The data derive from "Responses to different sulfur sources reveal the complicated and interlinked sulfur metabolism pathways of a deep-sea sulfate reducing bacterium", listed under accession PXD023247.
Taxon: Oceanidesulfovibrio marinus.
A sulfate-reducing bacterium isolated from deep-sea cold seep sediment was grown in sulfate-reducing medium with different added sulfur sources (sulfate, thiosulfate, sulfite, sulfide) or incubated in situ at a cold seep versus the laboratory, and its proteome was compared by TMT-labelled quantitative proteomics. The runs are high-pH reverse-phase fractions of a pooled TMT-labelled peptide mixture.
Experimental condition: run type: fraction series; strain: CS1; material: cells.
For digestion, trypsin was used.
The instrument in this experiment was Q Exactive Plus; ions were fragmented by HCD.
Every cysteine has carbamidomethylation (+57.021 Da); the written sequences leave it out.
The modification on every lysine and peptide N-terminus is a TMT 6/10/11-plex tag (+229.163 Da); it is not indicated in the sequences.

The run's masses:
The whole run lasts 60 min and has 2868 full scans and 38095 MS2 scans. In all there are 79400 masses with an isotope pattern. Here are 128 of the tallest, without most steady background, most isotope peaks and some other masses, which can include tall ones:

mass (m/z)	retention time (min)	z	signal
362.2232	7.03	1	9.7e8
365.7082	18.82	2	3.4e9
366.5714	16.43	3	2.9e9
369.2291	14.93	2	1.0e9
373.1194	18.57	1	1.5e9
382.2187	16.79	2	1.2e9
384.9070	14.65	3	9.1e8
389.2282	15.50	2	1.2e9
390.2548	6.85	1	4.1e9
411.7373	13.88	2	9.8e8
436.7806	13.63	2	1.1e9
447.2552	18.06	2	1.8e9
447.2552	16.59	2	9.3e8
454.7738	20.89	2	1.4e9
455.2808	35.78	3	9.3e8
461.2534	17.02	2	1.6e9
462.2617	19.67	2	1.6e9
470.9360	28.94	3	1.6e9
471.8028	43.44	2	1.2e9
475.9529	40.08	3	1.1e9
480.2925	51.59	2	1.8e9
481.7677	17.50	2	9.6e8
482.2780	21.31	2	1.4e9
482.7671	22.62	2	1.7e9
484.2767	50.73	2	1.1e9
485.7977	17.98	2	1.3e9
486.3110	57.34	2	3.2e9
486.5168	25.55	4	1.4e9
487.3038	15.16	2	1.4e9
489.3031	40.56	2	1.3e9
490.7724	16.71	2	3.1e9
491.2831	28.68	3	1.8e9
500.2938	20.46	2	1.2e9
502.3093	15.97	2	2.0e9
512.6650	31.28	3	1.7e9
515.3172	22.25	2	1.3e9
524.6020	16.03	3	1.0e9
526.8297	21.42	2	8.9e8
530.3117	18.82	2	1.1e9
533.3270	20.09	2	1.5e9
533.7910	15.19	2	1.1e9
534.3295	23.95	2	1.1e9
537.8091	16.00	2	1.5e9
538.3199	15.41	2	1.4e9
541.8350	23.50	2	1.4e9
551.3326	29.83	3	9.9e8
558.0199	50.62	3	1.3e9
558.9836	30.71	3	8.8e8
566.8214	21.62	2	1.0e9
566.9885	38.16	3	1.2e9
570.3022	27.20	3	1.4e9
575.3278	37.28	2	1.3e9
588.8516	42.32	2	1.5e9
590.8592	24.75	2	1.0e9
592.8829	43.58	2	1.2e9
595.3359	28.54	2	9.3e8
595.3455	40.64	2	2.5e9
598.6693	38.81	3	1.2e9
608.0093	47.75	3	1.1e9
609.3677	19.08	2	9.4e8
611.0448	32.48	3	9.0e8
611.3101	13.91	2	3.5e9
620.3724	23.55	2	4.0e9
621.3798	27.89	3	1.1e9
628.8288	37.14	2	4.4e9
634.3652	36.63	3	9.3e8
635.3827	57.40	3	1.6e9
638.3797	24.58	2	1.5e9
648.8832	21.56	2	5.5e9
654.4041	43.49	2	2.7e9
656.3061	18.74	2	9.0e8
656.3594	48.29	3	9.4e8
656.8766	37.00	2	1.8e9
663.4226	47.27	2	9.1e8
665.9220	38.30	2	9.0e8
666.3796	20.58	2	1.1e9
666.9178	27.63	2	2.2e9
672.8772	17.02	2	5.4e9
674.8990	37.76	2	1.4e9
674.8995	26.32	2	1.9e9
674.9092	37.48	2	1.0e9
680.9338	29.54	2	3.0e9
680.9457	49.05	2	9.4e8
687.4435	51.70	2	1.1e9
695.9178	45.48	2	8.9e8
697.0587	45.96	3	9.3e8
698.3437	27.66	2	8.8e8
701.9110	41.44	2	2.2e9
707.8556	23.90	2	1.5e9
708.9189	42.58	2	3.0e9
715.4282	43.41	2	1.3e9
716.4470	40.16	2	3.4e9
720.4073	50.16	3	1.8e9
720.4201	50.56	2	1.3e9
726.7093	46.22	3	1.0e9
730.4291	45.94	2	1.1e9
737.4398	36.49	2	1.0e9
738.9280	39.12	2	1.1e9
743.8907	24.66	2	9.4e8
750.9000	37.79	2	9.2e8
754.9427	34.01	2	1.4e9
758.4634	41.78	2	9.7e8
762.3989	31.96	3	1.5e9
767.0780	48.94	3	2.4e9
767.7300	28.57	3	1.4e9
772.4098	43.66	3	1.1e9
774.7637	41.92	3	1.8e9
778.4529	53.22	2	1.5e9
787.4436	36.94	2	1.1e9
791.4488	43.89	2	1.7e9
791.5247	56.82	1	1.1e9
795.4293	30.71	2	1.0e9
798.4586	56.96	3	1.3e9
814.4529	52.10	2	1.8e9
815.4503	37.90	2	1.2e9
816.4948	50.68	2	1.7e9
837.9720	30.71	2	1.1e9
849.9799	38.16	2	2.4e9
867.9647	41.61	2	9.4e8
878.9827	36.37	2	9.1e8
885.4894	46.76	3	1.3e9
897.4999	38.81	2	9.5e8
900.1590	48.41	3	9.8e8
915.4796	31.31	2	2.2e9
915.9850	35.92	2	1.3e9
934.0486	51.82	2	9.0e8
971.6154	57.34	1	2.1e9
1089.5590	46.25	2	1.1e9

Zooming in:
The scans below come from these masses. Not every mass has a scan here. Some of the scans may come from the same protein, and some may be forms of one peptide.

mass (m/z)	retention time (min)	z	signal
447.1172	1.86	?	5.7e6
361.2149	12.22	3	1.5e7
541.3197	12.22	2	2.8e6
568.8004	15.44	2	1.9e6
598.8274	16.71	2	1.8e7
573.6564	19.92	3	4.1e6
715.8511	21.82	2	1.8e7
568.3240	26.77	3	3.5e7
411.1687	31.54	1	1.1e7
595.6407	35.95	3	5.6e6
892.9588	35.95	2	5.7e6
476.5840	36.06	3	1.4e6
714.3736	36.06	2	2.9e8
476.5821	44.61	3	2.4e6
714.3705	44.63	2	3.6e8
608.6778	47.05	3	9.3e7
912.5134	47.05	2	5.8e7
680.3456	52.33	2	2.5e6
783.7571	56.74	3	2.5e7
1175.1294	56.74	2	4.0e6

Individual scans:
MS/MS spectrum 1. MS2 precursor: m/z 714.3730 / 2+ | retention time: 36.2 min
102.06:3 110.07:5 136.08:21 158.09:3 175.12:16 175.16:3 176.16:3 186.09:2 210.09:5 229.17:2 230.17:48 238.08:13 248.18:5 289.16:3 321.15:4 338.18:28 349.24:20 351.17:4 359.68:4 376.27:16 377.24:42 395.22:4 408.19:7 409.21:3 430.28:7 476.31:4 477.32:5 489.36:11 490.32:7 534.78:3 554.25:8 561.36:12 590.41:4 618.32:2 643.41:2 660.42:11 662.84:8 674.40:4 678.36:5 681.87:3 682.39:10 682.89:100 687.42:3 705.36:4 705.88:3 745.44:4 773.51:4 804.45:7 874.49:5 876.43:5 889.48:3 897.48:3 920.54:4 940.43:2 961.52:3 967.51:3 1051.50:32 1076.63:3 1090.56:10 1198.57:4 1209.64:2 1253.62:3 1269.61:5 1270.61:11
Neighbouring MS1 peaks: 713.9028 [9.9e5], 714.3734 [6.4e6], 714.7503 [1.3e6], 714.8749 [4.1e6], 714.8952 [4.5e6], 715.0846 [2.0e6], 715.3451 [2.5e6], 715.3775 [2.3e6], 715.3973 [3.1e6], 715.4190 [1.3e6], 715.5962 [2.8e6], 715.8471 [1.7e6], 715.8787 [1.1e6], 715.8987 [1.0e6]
Assignments: 102.06 -> Imm-E, 136.08 -> Imm-Y, 158.09 -> y1-NH3, 175.12 -> y1, 230.17 -> whole tag, 321.15 -> y2-NH3, 338.18 -> y2, 349.24 -> a1, 377.24 -> b1, 554.25 -> y4, 674.40 -> b4, 705.36 -> prec-H2O²⁺, 745.44 -> b5, 874.49 -> b6, 961.52 -> b7, 1051.50 -> y9, 1090.56 -> b8, 1253.62 -> b9
Rank 1: FPSLAESEYR (very strong)

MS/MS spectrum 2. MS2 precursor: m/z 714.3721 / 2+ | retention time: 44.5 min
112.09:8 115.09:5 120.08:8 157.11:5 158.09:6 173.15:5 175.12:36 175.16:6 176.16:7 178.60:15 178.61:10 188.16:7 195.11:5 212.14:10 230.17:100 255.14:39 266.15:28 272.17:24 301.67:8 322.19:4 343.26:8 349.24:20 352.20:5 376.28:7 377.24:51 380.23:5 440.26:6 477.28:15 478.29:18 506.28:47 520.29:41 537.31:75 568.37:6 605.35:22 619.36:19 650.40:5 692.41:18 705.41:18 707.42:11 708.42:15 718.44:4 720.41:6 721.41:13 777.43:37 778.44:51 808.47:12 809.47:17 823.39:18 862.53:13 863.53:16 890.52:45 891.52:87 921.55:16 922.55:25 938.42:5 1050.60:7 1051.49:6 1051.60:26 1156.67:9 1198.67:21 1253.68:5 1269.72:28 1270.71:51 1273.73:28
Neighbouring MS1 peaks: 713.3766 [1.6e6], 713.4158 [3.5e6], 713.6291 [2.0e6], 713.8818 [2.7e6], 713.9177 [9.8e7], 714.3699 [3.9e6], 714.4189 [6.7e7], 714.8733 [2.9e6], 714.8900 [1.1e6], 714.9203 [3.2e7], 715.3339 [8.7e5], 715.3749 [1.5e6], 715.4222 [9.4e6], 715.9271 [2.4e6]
Assignments: 112.09 -> Imm-R-NH3, 120.08 -> Imm-F, 157.11 -> y1-H2O, 158.09 -> y1-NH3, 175.12 -> y1, 230.17 -> whole tag, 322.19 -> y2, 349.24 -> a1, 377.24 -> b1, 605.35 -> b3, 718.44 -> b4, 823.39 -> y7, 938.42 -> y8, 1051.49 -> y9
Rank 1: FLDICGGNFR (strong)

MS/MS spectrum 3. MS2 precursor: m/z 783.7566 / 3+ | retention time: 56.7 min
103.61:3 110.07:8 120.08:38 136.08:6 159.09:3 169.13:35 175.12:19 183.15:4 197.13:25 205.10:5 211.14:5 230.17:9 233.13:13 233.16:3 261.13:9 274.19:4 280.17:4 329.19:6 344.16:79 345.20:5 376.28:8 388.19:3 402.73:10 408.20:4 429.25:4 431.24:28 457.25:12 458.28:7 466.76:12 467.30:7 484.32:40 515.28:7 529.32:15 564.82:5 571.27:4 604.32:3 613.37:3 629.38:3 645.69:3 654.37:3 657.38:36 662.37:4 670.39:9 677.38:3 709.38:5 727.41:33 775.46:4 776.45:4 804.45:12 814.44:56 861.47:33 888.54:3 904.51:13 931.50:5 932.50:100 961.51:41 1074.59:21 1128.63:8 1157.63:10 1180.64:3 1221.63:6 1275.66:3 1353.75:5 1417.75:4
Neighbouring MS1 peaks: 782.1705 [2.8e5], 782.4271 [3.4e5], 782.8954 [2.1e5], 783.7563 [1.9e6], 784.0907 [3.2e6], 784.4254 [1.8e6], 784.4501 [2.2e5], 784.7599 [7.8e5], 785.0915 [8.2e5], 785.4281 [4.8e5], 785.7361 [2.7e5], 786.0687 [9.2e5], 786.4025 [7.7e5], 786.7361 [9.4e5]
Assignments: 120.08 -> Imm-F, 169.13 -> int(PV-CO), 175.12 -> y1, 183.15 -> int(PL-CO), 197.13 -> int(PV), 205.10 -> int(FG), 211.14 -> int(PL), 230.17 -> whole tag, 233.13 -> int(M[Oxidation]L-CO), 261.13 -> int(M[Oxidation]L), 274.19 -> y2, 344.16 -> int(PVM[Oxidation]), 345.20 -> b1, 408.20 -> int(M[Oxidation]LF), 457.25 -> int(PVM[Oxidation]L), 458.28 -> b2, 467.30 -> y4-NH3, 484.32 -> y4, 529.32 -> b3, 604.32 -> int(PVM[Oxidation]LF), 613.37 -> y5, 629.38 -> a4, 657.38 -> b4, 670.39 -> y6, 677.38 -> y13-CH4SO²⁺, 709.38 -> y13²⁺, 727.41 -> y7, 776.45 -> a5, 804.45 -> b5, 814.44 -> y8, 861.47 -> b6, 904.51 -> a7, 932.50 -> b7, 961.51 -> y9, 1074.59 -> y10, 1128.63 -> b9, 1157.63 -> y11-CH4SO, 1221.63 -> y11, 1275.66 -> b10, 1353.75 -> y13-CH4SO, 1417.75 -> y13
Rank 1: DLAQFGAPVM[Oxidation]LFSGGEPLVR (very strong)
Likely co-fragmented peptide: FLGDIIYEHMEKPDAI (3+, m/z 783.76): 662.37 -> b4, 775.46 -> b5, 888.54 -> b6, 1180.64 -> b8

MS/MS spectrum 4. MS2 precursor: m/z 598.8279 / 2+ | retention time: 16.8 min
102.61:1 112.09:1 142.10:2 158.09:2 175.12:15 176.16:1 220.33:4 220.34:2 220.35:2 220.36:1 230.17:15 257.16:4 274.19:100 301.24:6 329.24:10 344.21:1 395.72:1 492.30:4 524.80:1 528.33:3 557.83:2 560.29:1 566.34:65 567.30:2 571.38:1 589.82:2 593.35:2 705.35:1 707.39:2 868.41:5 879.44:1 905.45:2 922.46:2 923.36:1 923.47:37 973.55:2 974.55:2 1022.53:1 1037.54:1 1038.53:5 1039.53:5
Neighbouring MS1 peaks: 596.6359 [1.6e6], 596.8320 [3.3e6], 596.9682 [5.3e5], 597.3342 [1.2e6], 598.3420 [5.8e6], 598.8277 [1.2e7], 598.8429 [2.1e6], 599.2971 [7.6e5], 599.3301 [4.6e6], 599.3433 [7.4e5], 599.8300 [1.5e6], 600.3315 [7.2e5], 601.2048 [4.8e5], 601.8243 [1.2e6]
Assignments: 112.09 -> Imm-R-NH3, 158.09 -> y1-NH3, 175.12 -> y1, 230.17 -> whole tag, 257.16 -> y2-NH3, 274.19 -> y2, 301.24 -> a1, 329.24 -> b1, 492.30 -> b2, 589.82 -> prec-H2O²⁺, 593.35 -> b3, 705.35 -> y6, 707.39 -> b4, 868.41 -> y7, 905.45 -> b6-H2O, 923.47 -> b6, 1022.53 -> b7
Rank 1: VYTNTDVR (very strong)

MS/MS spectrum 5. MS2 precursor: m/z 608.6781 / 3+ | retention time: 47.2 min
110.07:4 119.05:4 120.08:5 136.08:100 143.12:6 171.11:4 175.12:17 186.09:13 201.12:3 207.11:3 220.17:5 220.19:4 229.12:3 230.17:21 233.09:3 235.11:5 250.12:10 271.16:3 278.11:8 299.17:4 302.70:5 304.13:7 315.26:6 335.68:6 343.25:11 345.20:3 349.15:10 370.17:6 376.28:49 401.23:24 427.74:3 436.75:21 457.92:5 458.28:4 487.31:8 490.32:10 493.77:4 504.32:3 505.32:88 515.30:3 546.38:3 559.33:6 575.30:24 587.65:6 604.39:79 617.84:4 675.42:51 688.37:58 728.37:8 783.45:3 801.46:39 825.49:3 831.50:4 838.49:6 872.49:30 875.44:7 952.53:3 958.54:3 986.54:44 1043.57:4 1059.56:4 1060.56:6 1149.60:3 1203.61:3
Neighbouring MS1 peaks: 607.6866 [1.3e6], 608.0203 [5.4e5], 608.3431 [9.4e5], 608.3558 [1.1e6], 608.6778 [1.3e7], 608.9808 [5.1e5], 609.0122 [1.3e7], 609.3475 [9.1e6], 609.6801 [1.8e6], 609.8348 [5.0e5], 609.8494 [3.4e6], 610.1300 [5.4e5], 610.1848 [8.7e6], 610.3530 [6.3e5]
Assignments: 136.08 -> Imm-Y, 143.12 -> int(AV-CO), 171.11 -> int(AV), 186.09 -> int(AN), 201.12 -> int(VE-CO), 207.11 -> int(YA-CO), 229.12 -> int(VE), 230.17 -> whole tag, 235.11 -> int(YA), 250.12 -> int(NY-CO), 278.11 -> int(NY), 299.17 -> int(LAN), 302.70 -> y3²⁺, 345.20 -> b1, 349.15 -> int(ANY), 376.28 -> y1, 458.28 -> b2, 487.31 -> y2-H2O, 505.32 -> y2, 559.33 -> b3, 604.39 -> y3, 675.42 -> y4, 688.37 -> b4, 783.45 -> b5-H2O, 801.46 -> b5, 838.49 -> y5, 872.49 -> b6, 952.53 -> y6, 958.54 -> a7, 986.54 -> b7, 1149.60 -> b8, 1203.61 -> b9-NH3
Rank 1: DLTELANYAVEK (very strong)
Likely co-fragmented peptide: IFPPFPDR (2+, m/z 609.35): 175.12 -> y1, 490.32 -> b2, 728.37 -> y6, 831.50 -> b5, 875.44 -> y7, 1043.57 -> b7

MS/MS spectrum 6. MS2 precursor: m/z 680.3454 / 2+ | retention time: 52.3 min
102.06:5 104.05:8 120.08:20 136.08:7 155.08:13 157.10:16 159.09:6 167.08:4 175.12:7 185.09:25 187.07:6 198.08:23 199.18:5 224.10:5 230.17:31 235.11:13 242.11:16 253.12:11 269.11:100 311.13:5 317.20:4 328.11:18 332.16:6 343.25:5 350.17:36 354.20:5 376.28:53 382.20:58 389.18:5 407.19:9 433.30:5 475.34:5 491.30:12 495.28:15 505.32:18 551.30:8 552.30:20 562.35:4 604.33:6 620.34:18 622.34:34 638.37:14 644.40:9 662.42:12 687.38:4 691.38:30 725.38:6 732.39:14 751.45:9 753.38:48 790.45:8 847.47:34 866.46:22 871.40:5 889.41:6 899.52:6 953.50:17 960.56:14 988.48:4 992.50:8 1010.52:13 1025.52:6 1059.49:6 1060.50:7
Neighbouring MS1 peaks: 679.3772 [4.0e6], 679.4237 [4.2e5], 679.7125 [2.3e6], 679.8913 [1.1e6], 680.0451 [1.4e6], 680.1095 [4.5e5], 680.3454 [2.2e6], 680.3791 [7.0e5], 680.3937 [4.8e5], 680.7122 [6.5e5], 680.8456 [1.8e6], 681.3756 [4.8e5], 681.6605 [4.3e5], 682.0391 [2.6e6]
Assignments: 104.05 -> Imm-M, 120.08 -> Imm-F, 224.10 -> int(SGP-H2O), 230.17 -> whole tag, 235.11 -> y2-H2O, 242.11 -> int(SGP), 253.12 -> y2, 317.20 -> b1, 332.16 -> y3-H2O, 350.17 -> y3, 389.18 -> y4-H2O, 407.19 -> y4, 551.30 -> b3, 604.33 -> b4-H2O, 622.34 -> b4, 725.38 -> a5, 753.38 -> b5, 866.46 -> b6, 953.50 -> b7, 992.50 -> b8-H2O, 1010.52 -> b8
Rank 1: SSFAMLSGPSF (very strong)

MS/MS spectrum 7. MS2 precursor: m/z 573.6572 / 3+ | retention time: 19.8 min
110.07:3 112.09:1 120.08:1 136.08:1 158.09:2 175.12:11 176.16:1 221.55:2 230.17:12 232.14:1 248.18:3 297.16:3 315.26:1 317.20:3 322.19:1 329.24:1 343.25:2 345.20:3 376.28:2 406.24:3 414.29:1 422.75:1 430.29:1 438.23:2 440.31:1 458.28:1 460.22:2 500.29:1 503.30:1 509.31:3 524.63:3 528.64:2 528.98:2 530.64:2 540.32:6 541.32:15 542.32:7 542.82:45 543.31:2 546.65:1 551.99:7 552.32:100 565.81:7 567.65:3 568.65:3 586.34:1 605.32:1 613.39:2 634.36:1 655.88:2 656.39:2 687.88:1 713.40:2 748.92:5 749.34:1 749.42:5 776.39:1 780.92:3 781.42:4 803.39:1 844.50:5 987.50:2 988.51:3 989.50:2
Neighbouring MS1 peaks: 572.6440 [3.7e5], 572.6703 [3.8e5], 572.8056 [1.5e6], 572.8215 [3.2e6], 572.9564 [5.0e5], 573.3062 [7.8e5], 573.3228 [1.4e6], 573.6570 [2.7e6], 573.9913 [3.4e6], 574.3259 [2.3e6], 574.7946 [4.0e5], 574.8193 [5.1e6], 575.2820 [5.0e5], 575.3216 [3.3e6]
Assignments: 112.09 -> Imm-R-NH3, 230.17 -> whole tag, 317.20 -> a1, 345.20 -> b1, 422.75 -> y5²⁺, 430.29 -> a2, 438.23 -> b5²⁺, 458.28 -> b2, 552.32 -> prec-CH4SO³⁺, 567.65 -> prec-H2O³⁺, 605.32 -> b3, 634.36 -> y3, 655.88 -> y9-CH4SO²⁺, 656.39 -> y9-CH4SO²⁺ M+1, 687.88 -> y9²⁺, 844.50 -> y5
Rank 1: DLM[Oxidation]NRPLKEE (strong)

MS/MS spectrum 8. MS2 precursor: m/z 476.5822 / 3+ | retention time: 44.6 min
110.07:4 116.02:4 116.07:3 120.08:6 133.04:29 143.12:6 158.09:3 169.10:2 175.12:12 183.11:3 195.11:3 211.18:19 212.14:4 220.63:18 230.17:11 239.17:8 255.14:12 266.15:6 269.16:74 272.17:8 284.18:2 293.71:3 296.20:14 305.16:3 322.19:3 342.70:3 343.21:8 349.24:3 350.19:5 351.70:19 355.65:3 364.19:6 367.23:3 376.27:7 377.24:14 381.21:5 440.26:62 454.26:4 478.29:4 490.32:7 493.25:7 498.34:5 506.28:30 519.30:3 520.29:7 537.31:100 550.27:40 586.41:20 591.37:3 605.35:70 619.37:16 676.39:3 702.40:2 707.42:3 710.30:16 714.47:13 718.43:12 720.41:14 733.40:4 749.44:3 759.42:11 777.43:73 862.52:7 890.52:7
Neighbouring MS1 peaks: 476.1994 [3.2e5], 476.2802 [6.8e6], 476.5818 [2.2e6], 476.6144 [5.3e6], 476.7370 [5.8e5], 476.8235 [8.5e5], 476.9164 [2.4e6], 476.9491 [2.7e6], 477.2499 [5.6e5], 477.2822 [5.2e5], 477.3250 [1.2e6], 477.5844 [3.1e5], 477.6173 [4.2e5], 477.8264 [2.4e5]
The same neutral mass as scan 2, at another charge and at about the same time. The peaks in common include scan 2's b1, b3, b4, y1 and y2.
Assignments: 120.08 -> Imm-F, 133.04 -> Imm-C(cam), 158.09 -> y1-NH3, 175.12 -> y1, 230.17 -> whole tag, 305.16 -> y2-NH3, 322.19 -> y2, 349.24 -> a1, 355.65 -> y6²⁺, 377.24 -> b1, 490.32 -> b2, 493.25 -> y4, 550.27 -> y5, 605.35 -> b3, 710.30 -> y6, 718.43 -> b4
Rank 1: FLDICGGNFR (very strong)

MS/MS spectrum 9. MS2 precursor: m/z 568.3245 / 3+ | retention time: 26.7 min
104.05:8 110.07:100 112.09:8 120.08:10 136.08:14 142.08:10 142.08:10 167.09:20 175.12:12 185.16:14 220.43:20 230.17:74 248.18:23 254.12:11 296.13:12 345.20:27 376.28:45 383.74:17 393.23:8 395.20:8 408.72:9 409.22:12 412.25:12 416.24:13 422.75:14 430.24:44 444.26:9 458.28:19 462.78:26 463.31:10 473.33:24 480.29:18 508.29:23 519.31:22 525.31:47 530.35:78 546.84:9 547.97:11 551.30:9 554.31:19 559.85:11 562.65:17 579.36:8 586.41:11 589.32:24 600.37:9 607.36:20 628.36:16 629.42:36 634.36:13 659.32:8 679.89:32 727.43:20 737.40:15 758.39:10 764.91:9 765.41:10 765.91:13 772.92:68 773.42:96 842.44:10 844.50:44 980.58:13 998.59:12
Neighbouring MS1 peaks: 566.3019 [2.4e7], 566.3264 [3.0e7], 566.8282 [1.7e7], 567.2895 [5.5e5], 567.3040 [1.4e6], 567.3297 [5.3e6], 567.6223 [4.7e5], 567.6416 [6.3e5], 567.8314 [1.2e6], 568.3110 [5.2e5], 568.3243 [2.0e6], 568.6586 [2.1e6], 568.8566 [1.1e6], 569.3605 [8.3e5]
Compared with scan 7, the neutral mass is about 16.00 Da lighter. Recurring here: that scan's b1, b2, y3, y5 and y5²⁺. Moved by the same mass, divided by the ion's charge: that scan's b3 to 589.32, b5²⁺ to 430.24, y9²⁺ to 679.89.
Assignments: 104.05 -> Imm-M, 112.09 -> Imm-R-NH3, 230.17 -> whole tag, 345.20 -> b1, 422.75 -> y5²⁺, 430.24 -> b5²⁺, 458.28 -> b2, 562.65 -> prec-NH3³⁺, 589.32 -> b3, 634.36 -> y3, 679.89 -> y9²⁺, 842.44 -> b5-NH3, 844.50 -> y5
Rank 1: DLMNRPLKEE (very strong)

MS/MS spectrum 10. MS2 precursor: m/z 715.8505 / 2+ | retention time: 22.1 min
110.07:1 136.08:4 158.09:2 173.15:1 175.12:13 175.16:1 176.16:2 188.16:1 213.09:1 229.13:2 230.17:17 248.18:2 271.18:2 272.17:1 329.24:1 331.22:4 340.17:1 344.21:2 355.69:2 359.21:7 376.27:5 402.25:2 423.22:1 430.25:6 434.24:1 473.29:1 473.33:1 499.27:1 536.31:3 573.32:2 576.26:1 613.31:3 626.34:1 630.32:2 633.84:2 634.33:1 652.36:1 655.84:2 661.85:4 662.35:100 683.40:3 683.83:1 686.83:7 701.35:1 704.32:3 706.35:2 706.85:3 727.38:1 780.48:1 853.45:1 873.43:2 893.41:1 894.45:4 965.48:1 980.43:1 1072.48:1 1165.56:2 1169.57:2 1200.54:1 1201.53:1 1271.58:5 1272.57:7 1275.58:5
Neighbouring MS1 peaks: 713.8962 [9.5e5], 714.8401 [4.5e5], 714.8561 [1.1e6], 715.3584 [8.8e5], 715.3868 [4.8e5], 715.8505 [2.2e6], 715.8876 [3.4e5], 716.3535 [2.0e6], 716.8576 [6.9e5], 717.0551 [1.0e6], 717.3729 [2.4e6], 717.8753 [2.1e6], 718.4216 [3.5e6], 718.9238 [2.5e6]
Assignments: none made
Rank 1: unassigned

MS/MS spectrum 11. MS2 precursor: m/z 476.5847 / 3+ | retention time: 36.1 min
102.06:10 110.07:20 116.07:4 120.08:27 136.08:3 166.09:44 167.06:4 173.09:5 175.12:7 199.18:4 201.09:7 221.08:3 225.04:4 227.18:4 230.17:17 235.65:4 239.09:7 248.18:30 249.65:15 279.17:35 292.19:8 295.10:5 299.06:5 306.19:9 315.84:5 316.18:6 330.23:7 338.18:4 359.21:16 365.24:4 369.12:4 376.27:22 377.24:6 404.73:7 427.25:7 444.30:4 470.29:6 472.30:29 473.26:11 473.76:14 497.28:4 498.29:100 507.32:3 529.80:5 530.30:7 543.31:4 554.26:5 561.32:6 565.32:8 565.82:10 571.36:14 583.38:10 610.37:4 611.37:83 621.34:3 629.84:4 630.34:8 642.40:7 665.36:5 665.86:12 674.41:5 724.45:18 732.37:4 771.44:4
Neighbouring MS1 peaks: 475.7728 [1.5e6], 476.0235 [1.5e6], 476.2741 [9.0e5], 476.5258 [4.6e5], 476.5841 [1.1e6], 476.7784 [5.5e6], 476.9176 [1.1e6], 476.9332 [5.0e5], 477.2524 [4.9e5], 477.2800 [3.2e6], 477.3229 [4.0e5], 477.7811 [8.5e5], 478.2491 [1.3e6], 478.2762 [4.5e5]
The same neutral mass as scan 1, at another charge and at about the same time. Shared peaks include scan 1's b1, b4, y1, y2 and y4.
Assignments: 102.06 -> Imm-E, 120.08 -> Imm-F, 136.08 -> Imm-Y, 175.12 -> y1, 230.17 -> whole tag, 338.18 -> y2, 377.24 -> b1, 543.31 -> b3-H2O, 554.26 -> y4, 561.32 -> b3, 674.41 -> b4
Rank 1: FPSLAESEYR (strong)

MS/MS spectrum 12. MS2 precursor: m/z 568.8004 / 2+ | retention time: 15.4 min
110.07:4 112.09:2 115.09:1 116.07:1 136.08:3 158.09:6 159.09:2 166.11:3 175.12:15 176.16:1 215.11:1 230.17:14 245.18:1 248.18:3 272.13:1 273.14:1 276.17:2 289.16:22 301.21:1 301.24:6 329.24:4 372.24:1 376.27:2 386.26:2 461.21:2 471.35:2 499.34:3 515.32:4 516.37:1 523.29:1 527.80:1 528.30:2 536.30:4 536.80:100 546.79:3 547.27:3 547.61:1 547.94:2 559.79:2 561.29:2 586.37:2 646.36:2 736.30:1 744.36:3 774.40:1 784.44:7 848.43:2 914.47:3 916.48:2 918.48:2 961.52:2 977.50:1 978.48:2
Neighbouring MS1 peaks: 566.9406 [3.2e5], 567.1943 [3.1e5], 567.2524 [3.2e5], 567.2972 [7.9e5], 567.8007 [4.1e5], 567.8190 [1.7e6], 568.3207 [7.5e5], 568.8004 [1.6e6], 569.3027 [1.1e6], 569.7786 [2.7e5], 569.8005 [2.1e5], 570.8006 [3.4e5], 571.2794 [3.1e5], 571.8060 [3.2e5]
Assignments: 112.09 -> Imm-R-NH3, 158.09 -> y1-NH3, 175.12 -> y1, 215.11 -> y2-NH3, 230.17 -> whole tag, 272.13 -> y3-NH3, 289.16 -> y3, 301.24 -> a1, 329.24 -> b1, 386.26 -> b2, 471.35 -> a3, 499.34 -> b3, 536.80 -> prec-CH4SO²⁺, 559.79 -> prec-H2O²⁺, 586.37 -> b4, 744.36 -> y8-CH4SO, 784.44 -> b6-CH4SO, 848.43 -> b6
Rank 1: VGISM[Oxidation]DGGR (very strong)

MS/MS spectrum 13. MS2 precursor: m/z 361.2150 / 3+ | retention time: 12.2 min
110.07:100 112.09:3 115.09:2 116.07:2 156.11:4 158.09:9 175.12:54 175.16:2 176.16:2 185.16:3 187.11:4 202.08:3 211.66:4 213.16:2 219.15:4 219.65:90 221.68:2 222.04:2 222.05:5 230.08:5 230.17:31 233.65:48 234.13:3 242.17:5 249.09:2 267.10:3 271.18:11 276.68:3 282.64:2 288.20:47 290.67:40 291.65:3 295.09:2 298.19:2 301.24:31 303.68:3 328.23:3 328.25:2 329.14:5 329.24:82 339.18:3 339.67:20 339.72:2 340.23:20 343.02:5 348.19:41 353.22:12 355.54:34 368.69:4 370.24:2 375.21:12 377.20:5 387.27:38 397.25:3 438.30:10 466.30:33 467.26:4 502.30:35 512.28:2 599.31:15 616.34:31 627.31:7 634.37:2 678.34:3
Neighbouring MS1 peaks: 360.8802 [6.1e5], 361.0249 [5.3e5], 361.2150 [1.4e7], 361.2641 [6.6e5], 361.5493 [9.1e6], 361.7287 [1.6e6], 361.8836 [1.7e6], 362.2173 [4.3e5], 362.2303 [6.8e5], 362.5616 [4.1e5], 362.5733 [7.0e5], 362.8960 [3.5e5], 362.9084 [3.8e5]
Assignments: 110.07 -> Imm-H, 112.09 -> Imm-R-NH3, 158.09 -> y1-NH3, 175.12 -> y1, 185.16 -> int(VI-CO), 202.08 -> int(ND-CO), 213.16 -> int(VI), 230.08 -> int(ND), 230.17 -> whole tag, 233.65 -> b2²⁺, 271.18 -> y2-NH3, 288.20 -> y2, 290.67 -> b3²⁺, 301.24 -> a1, 329.14 -> int(NDV), 329.24 -> b1, 339.18 -> b4-H2O²⁺, 339.67 -> b4-NH3²⁺, 348.19 -> b4²⁺, 355.54 -> prec-NH3³⁺, 368.69 -> y6-NH3²⁺, 370.24 -> y3-NH3, 377.20 -> y6²⁺, 387.27 -> y3, 438.30 -> a2, 466.30 -> b2, 502.30 -> y4, 599.31 -> y5-NH3, 616.34 -> y5, 678.34 -> b4-NH3
Rank 1: VHNDVIR (very strong)

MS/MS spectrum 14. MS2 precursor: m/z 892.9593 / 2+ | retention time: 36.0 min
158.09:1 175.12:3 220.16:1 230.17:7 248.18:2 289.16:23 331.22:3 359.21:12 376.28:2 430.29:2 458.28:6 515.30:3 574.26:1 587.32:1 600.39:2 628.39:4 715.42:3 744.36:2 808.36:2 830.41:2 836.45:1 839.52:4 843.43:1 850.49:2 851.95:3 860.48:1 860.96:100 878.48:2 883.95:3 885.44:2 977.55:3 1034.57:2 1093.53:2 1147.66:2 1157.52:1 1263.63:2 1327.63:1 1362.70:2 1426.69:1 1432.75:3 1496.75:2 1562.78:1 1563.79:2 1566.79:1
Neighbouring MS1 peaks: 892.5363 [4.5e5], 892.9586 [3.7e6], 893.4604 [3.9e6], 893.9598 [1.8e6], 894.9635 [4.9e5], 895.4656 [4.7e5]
Relative to scan 12, this peptide measures about 648.32 Da heavier. Shared peaks include that scan's y1 and y3. Shifted by that mass: that scan's b1 to 977.55 (b7 here), b2 to 1034.57 (b8 here), b3 to 1147.66 (b9 here), b6 to 1496.75 (b12 here).
Assignments: 158.09 -> y1-NH3, 175.12 -> y1, 230.17 -> whole tag, 289.16 -> y3, 331.22 -> a1, 359.21 -> b1, 430.29 -> a2, 458.28 -> b2, 515.30 -> b3, 574.26 -> y6-CH4SO, 600.39 -> a4, 628.39 -> b4, 715.42 -> b5, 744.36 -> y8-CH4SO, 808.36 -> y8, 843.43 -> y9-CH4SO, 850.49 -> a6, 860.48 -> b6-H2O, 860.96 -> prec-CH4SO²⁺, 878.48 -> b6, 883.95 -> prec-H2O²⁺, 977.55 -> b7, 1034.57 -> b8, 1093.53 -> y11-CH4SO, 1147.66 -> b9, 1157.52 -> y11, 1263.63 -> y13-CH4SO, 1327.63 -> y13, 1362.70 -> y14-CH4SO, 1426.69 -> y14, 1432.75 -> b12-CH4SO, 1496.75 -> b12
Rank 1: EVGLSYVGISM[Oxidation]DGGR (very strong)

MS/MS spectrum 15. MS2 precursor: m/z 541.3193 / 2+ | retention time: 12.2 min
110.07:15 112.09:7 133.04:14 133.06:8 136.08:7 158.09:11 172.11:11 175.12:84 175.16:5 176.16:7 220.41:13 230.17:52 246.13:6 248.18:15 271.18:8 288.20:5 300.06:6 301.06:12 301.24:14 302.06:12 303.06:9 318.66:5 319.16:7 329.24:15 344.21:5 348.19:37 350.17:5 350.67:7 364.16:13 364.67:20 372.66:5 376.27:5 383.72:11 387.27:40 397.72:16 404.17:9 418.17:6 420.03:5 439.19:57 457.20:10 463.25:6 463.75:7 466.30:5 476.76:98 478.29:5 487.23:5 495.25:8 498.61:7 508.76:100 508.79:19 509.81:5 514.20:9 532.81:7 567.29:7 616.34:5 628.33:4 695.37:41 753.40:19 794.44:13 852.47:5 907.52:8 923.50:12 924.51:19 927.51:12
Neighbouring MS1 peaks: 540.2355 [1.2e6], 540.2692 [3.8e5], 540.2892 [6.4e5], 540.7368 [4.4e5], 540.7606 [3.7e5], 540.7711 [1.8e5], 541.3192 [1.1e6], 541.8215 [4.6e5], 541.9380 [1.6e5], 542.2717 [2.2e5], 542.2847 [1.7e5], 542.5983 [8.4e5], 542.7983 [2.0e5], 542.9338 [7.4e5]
The same neutral mass as scan 13, in a different charge state and at about the same time. The peaks in common include scan 13's b1, b2, b4²⁺, y1, y2, y3 and y5.
Assignments: 110.07 -> Imm-H, 112.09 -> Imm-R-NH3, 158.09 -> y1-NH3, 175.12 -> y1, 230.17 -> whole tag, 271.18 -> y2-NH3, 288.20 -> y2, 301.24 -> a1, 329.24 -> b1, 348.19 -> b4²⁺, 387.27 -> y3, 397.72 -> b5²⁺, 466.30 -> b2, 532.81 -> prec-NH3²⁺, 616.34 -> y5, 695.37 -> b4, 753.40 -> y6, 794.44 -> b5, 907.52 -> b6
Rank 1: VHNDVIR (very strong)

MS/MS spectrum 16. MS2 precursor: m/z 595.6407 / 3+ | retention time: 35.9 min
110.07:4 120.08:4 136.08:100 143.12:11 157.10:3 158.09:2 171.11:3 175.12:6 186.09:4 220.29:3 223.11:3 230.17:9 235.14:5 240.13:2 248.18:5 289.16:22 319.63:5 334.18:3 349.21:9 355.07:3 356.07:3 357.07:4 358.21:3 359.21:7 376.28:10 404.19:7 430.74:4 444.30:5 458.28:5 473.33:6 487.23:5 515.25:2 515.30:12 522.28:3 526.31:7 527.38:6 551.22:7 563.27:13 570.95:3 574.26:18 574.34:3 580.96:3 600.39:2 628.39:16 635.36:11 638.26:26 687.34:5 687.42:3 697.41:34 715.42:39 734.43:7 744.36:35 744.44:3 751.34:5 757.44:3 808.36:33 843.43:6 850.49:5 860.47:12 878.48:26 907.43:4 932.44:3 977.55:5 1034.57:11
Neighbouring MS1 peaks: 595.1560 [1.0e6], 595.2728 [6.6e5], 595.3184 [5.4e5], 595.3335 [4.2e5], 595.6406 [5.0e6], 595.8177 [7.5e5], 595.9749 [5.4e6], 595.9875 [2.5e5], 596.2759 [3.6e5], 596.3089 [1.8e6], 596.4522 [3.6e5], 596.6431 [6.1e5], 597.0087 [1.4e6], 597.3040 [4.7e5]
The same neutral mass as scan 14, in a different charge state and at about the same time. The peaks in common include that scan's b4, b5, b6, b7, b8, y1, y3 and y8.
Assignments: 136.08 -> Imm-Y, 143.12 -> int(GL-CO), 157.10 -> int(VG), 158.09 -> y1-NH3, 171.11 -> int(GL), 175.12 -> y1, 230.17 -> whole tag, 289.16 -> y3, 319.63 -> y6²⁺, 359.21 -> b1, 404.19 -> y4, 458.28 -> b2, 487.23 -> y5-CH4SO, 515.30 -> b3, 551.22 -> y5, 574.26 -> y6-CH4SO, 600.39 -> a4, 628.39 -> b4, 638.26 -> y6, 687.34 -> y7-CH4SO, 687.42 -> a5, 697.41 -> b5-H2O, 715.42 -> b5, 744.36 -> y8-CH4SO, 751.34 -> y7, 808.36 -> y8, 843.43 -> y9-CH4SO, 850.49 -> a6, 860.47 -> b6-H2O, 878.48 -> b6, 907.43 -> y9, 977.55 -> b7, 1034.57 -> b8
Rank 1: EVGLSYVGISM[Oxidation]DGGR (very strong)

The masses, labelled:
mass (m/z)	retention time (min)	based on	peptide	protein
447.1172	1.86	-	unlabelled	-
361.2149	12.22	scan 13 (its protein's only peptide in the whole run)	VHNDVIR	folK (rests on one peptide)
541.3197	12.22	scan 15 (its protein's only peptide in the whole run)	VHNDVIR	folK (rests on one peptide)
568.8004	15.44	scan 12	VGISM[Oxidation]DGGR	ahbC
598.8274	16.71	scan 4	VYTNTDVR	gpsA
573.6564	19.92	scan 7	DLM[Oxidation]NRPLKEE	gpsA
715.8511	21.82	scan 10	unlabelled	-
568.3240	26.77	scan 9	DLMNRPLKEE	gpsA
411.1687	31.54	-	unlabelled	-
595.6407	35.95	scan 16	EVGLSYVGISM[Oxidation]DGGR	ahbC
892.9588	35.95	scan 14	EVGLSYVGISM[Oxidation]DGGR	ahbC
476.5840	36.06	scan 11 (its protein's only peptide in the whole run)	FPSLAESEYR	amrA (rests on one peptide)
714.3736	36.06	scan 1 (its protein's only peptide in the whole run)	FPSLAESEYR	amrA (rests on one peptide)
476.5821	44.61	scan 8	FLDICGGNFR	ahbC
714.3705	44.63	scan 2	FLDICGGNFR	ahbC
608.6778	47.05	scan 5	DLTELANYAVEK	ahbC
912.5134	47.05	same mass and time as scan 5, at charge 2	DLTELANYAVEK	ahbC
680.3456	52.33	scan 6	SSFAMLSGPSF	gpsA
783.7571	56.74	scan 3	DLAQFGAPVM[Oxidation]LFSGGEPLVR	ahbC
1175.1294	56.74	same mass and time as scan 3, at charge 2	DLAQFGAPVM[Oxidation]LFSGGEPLVR	ahbC

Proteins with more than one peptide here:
- Scans 2, 3, 5, 8, 12, 14 and 16: 5 peptides of Pre-heme d1 synthase (ahbC, A0A6P1ZKS9). These scans cover residues 81-100, 102-113, 136-150 and 358-367 of its 395 residues.
- Scans 4, 6, 7 and 9: 3 peptides of Glycerol-3-phosphate dehydrogenase [NAD(P)+] (gpsA, A0ABX6NHU0). These scans cover residues 128-138, 174-181 and 321-330 of its 330 residues.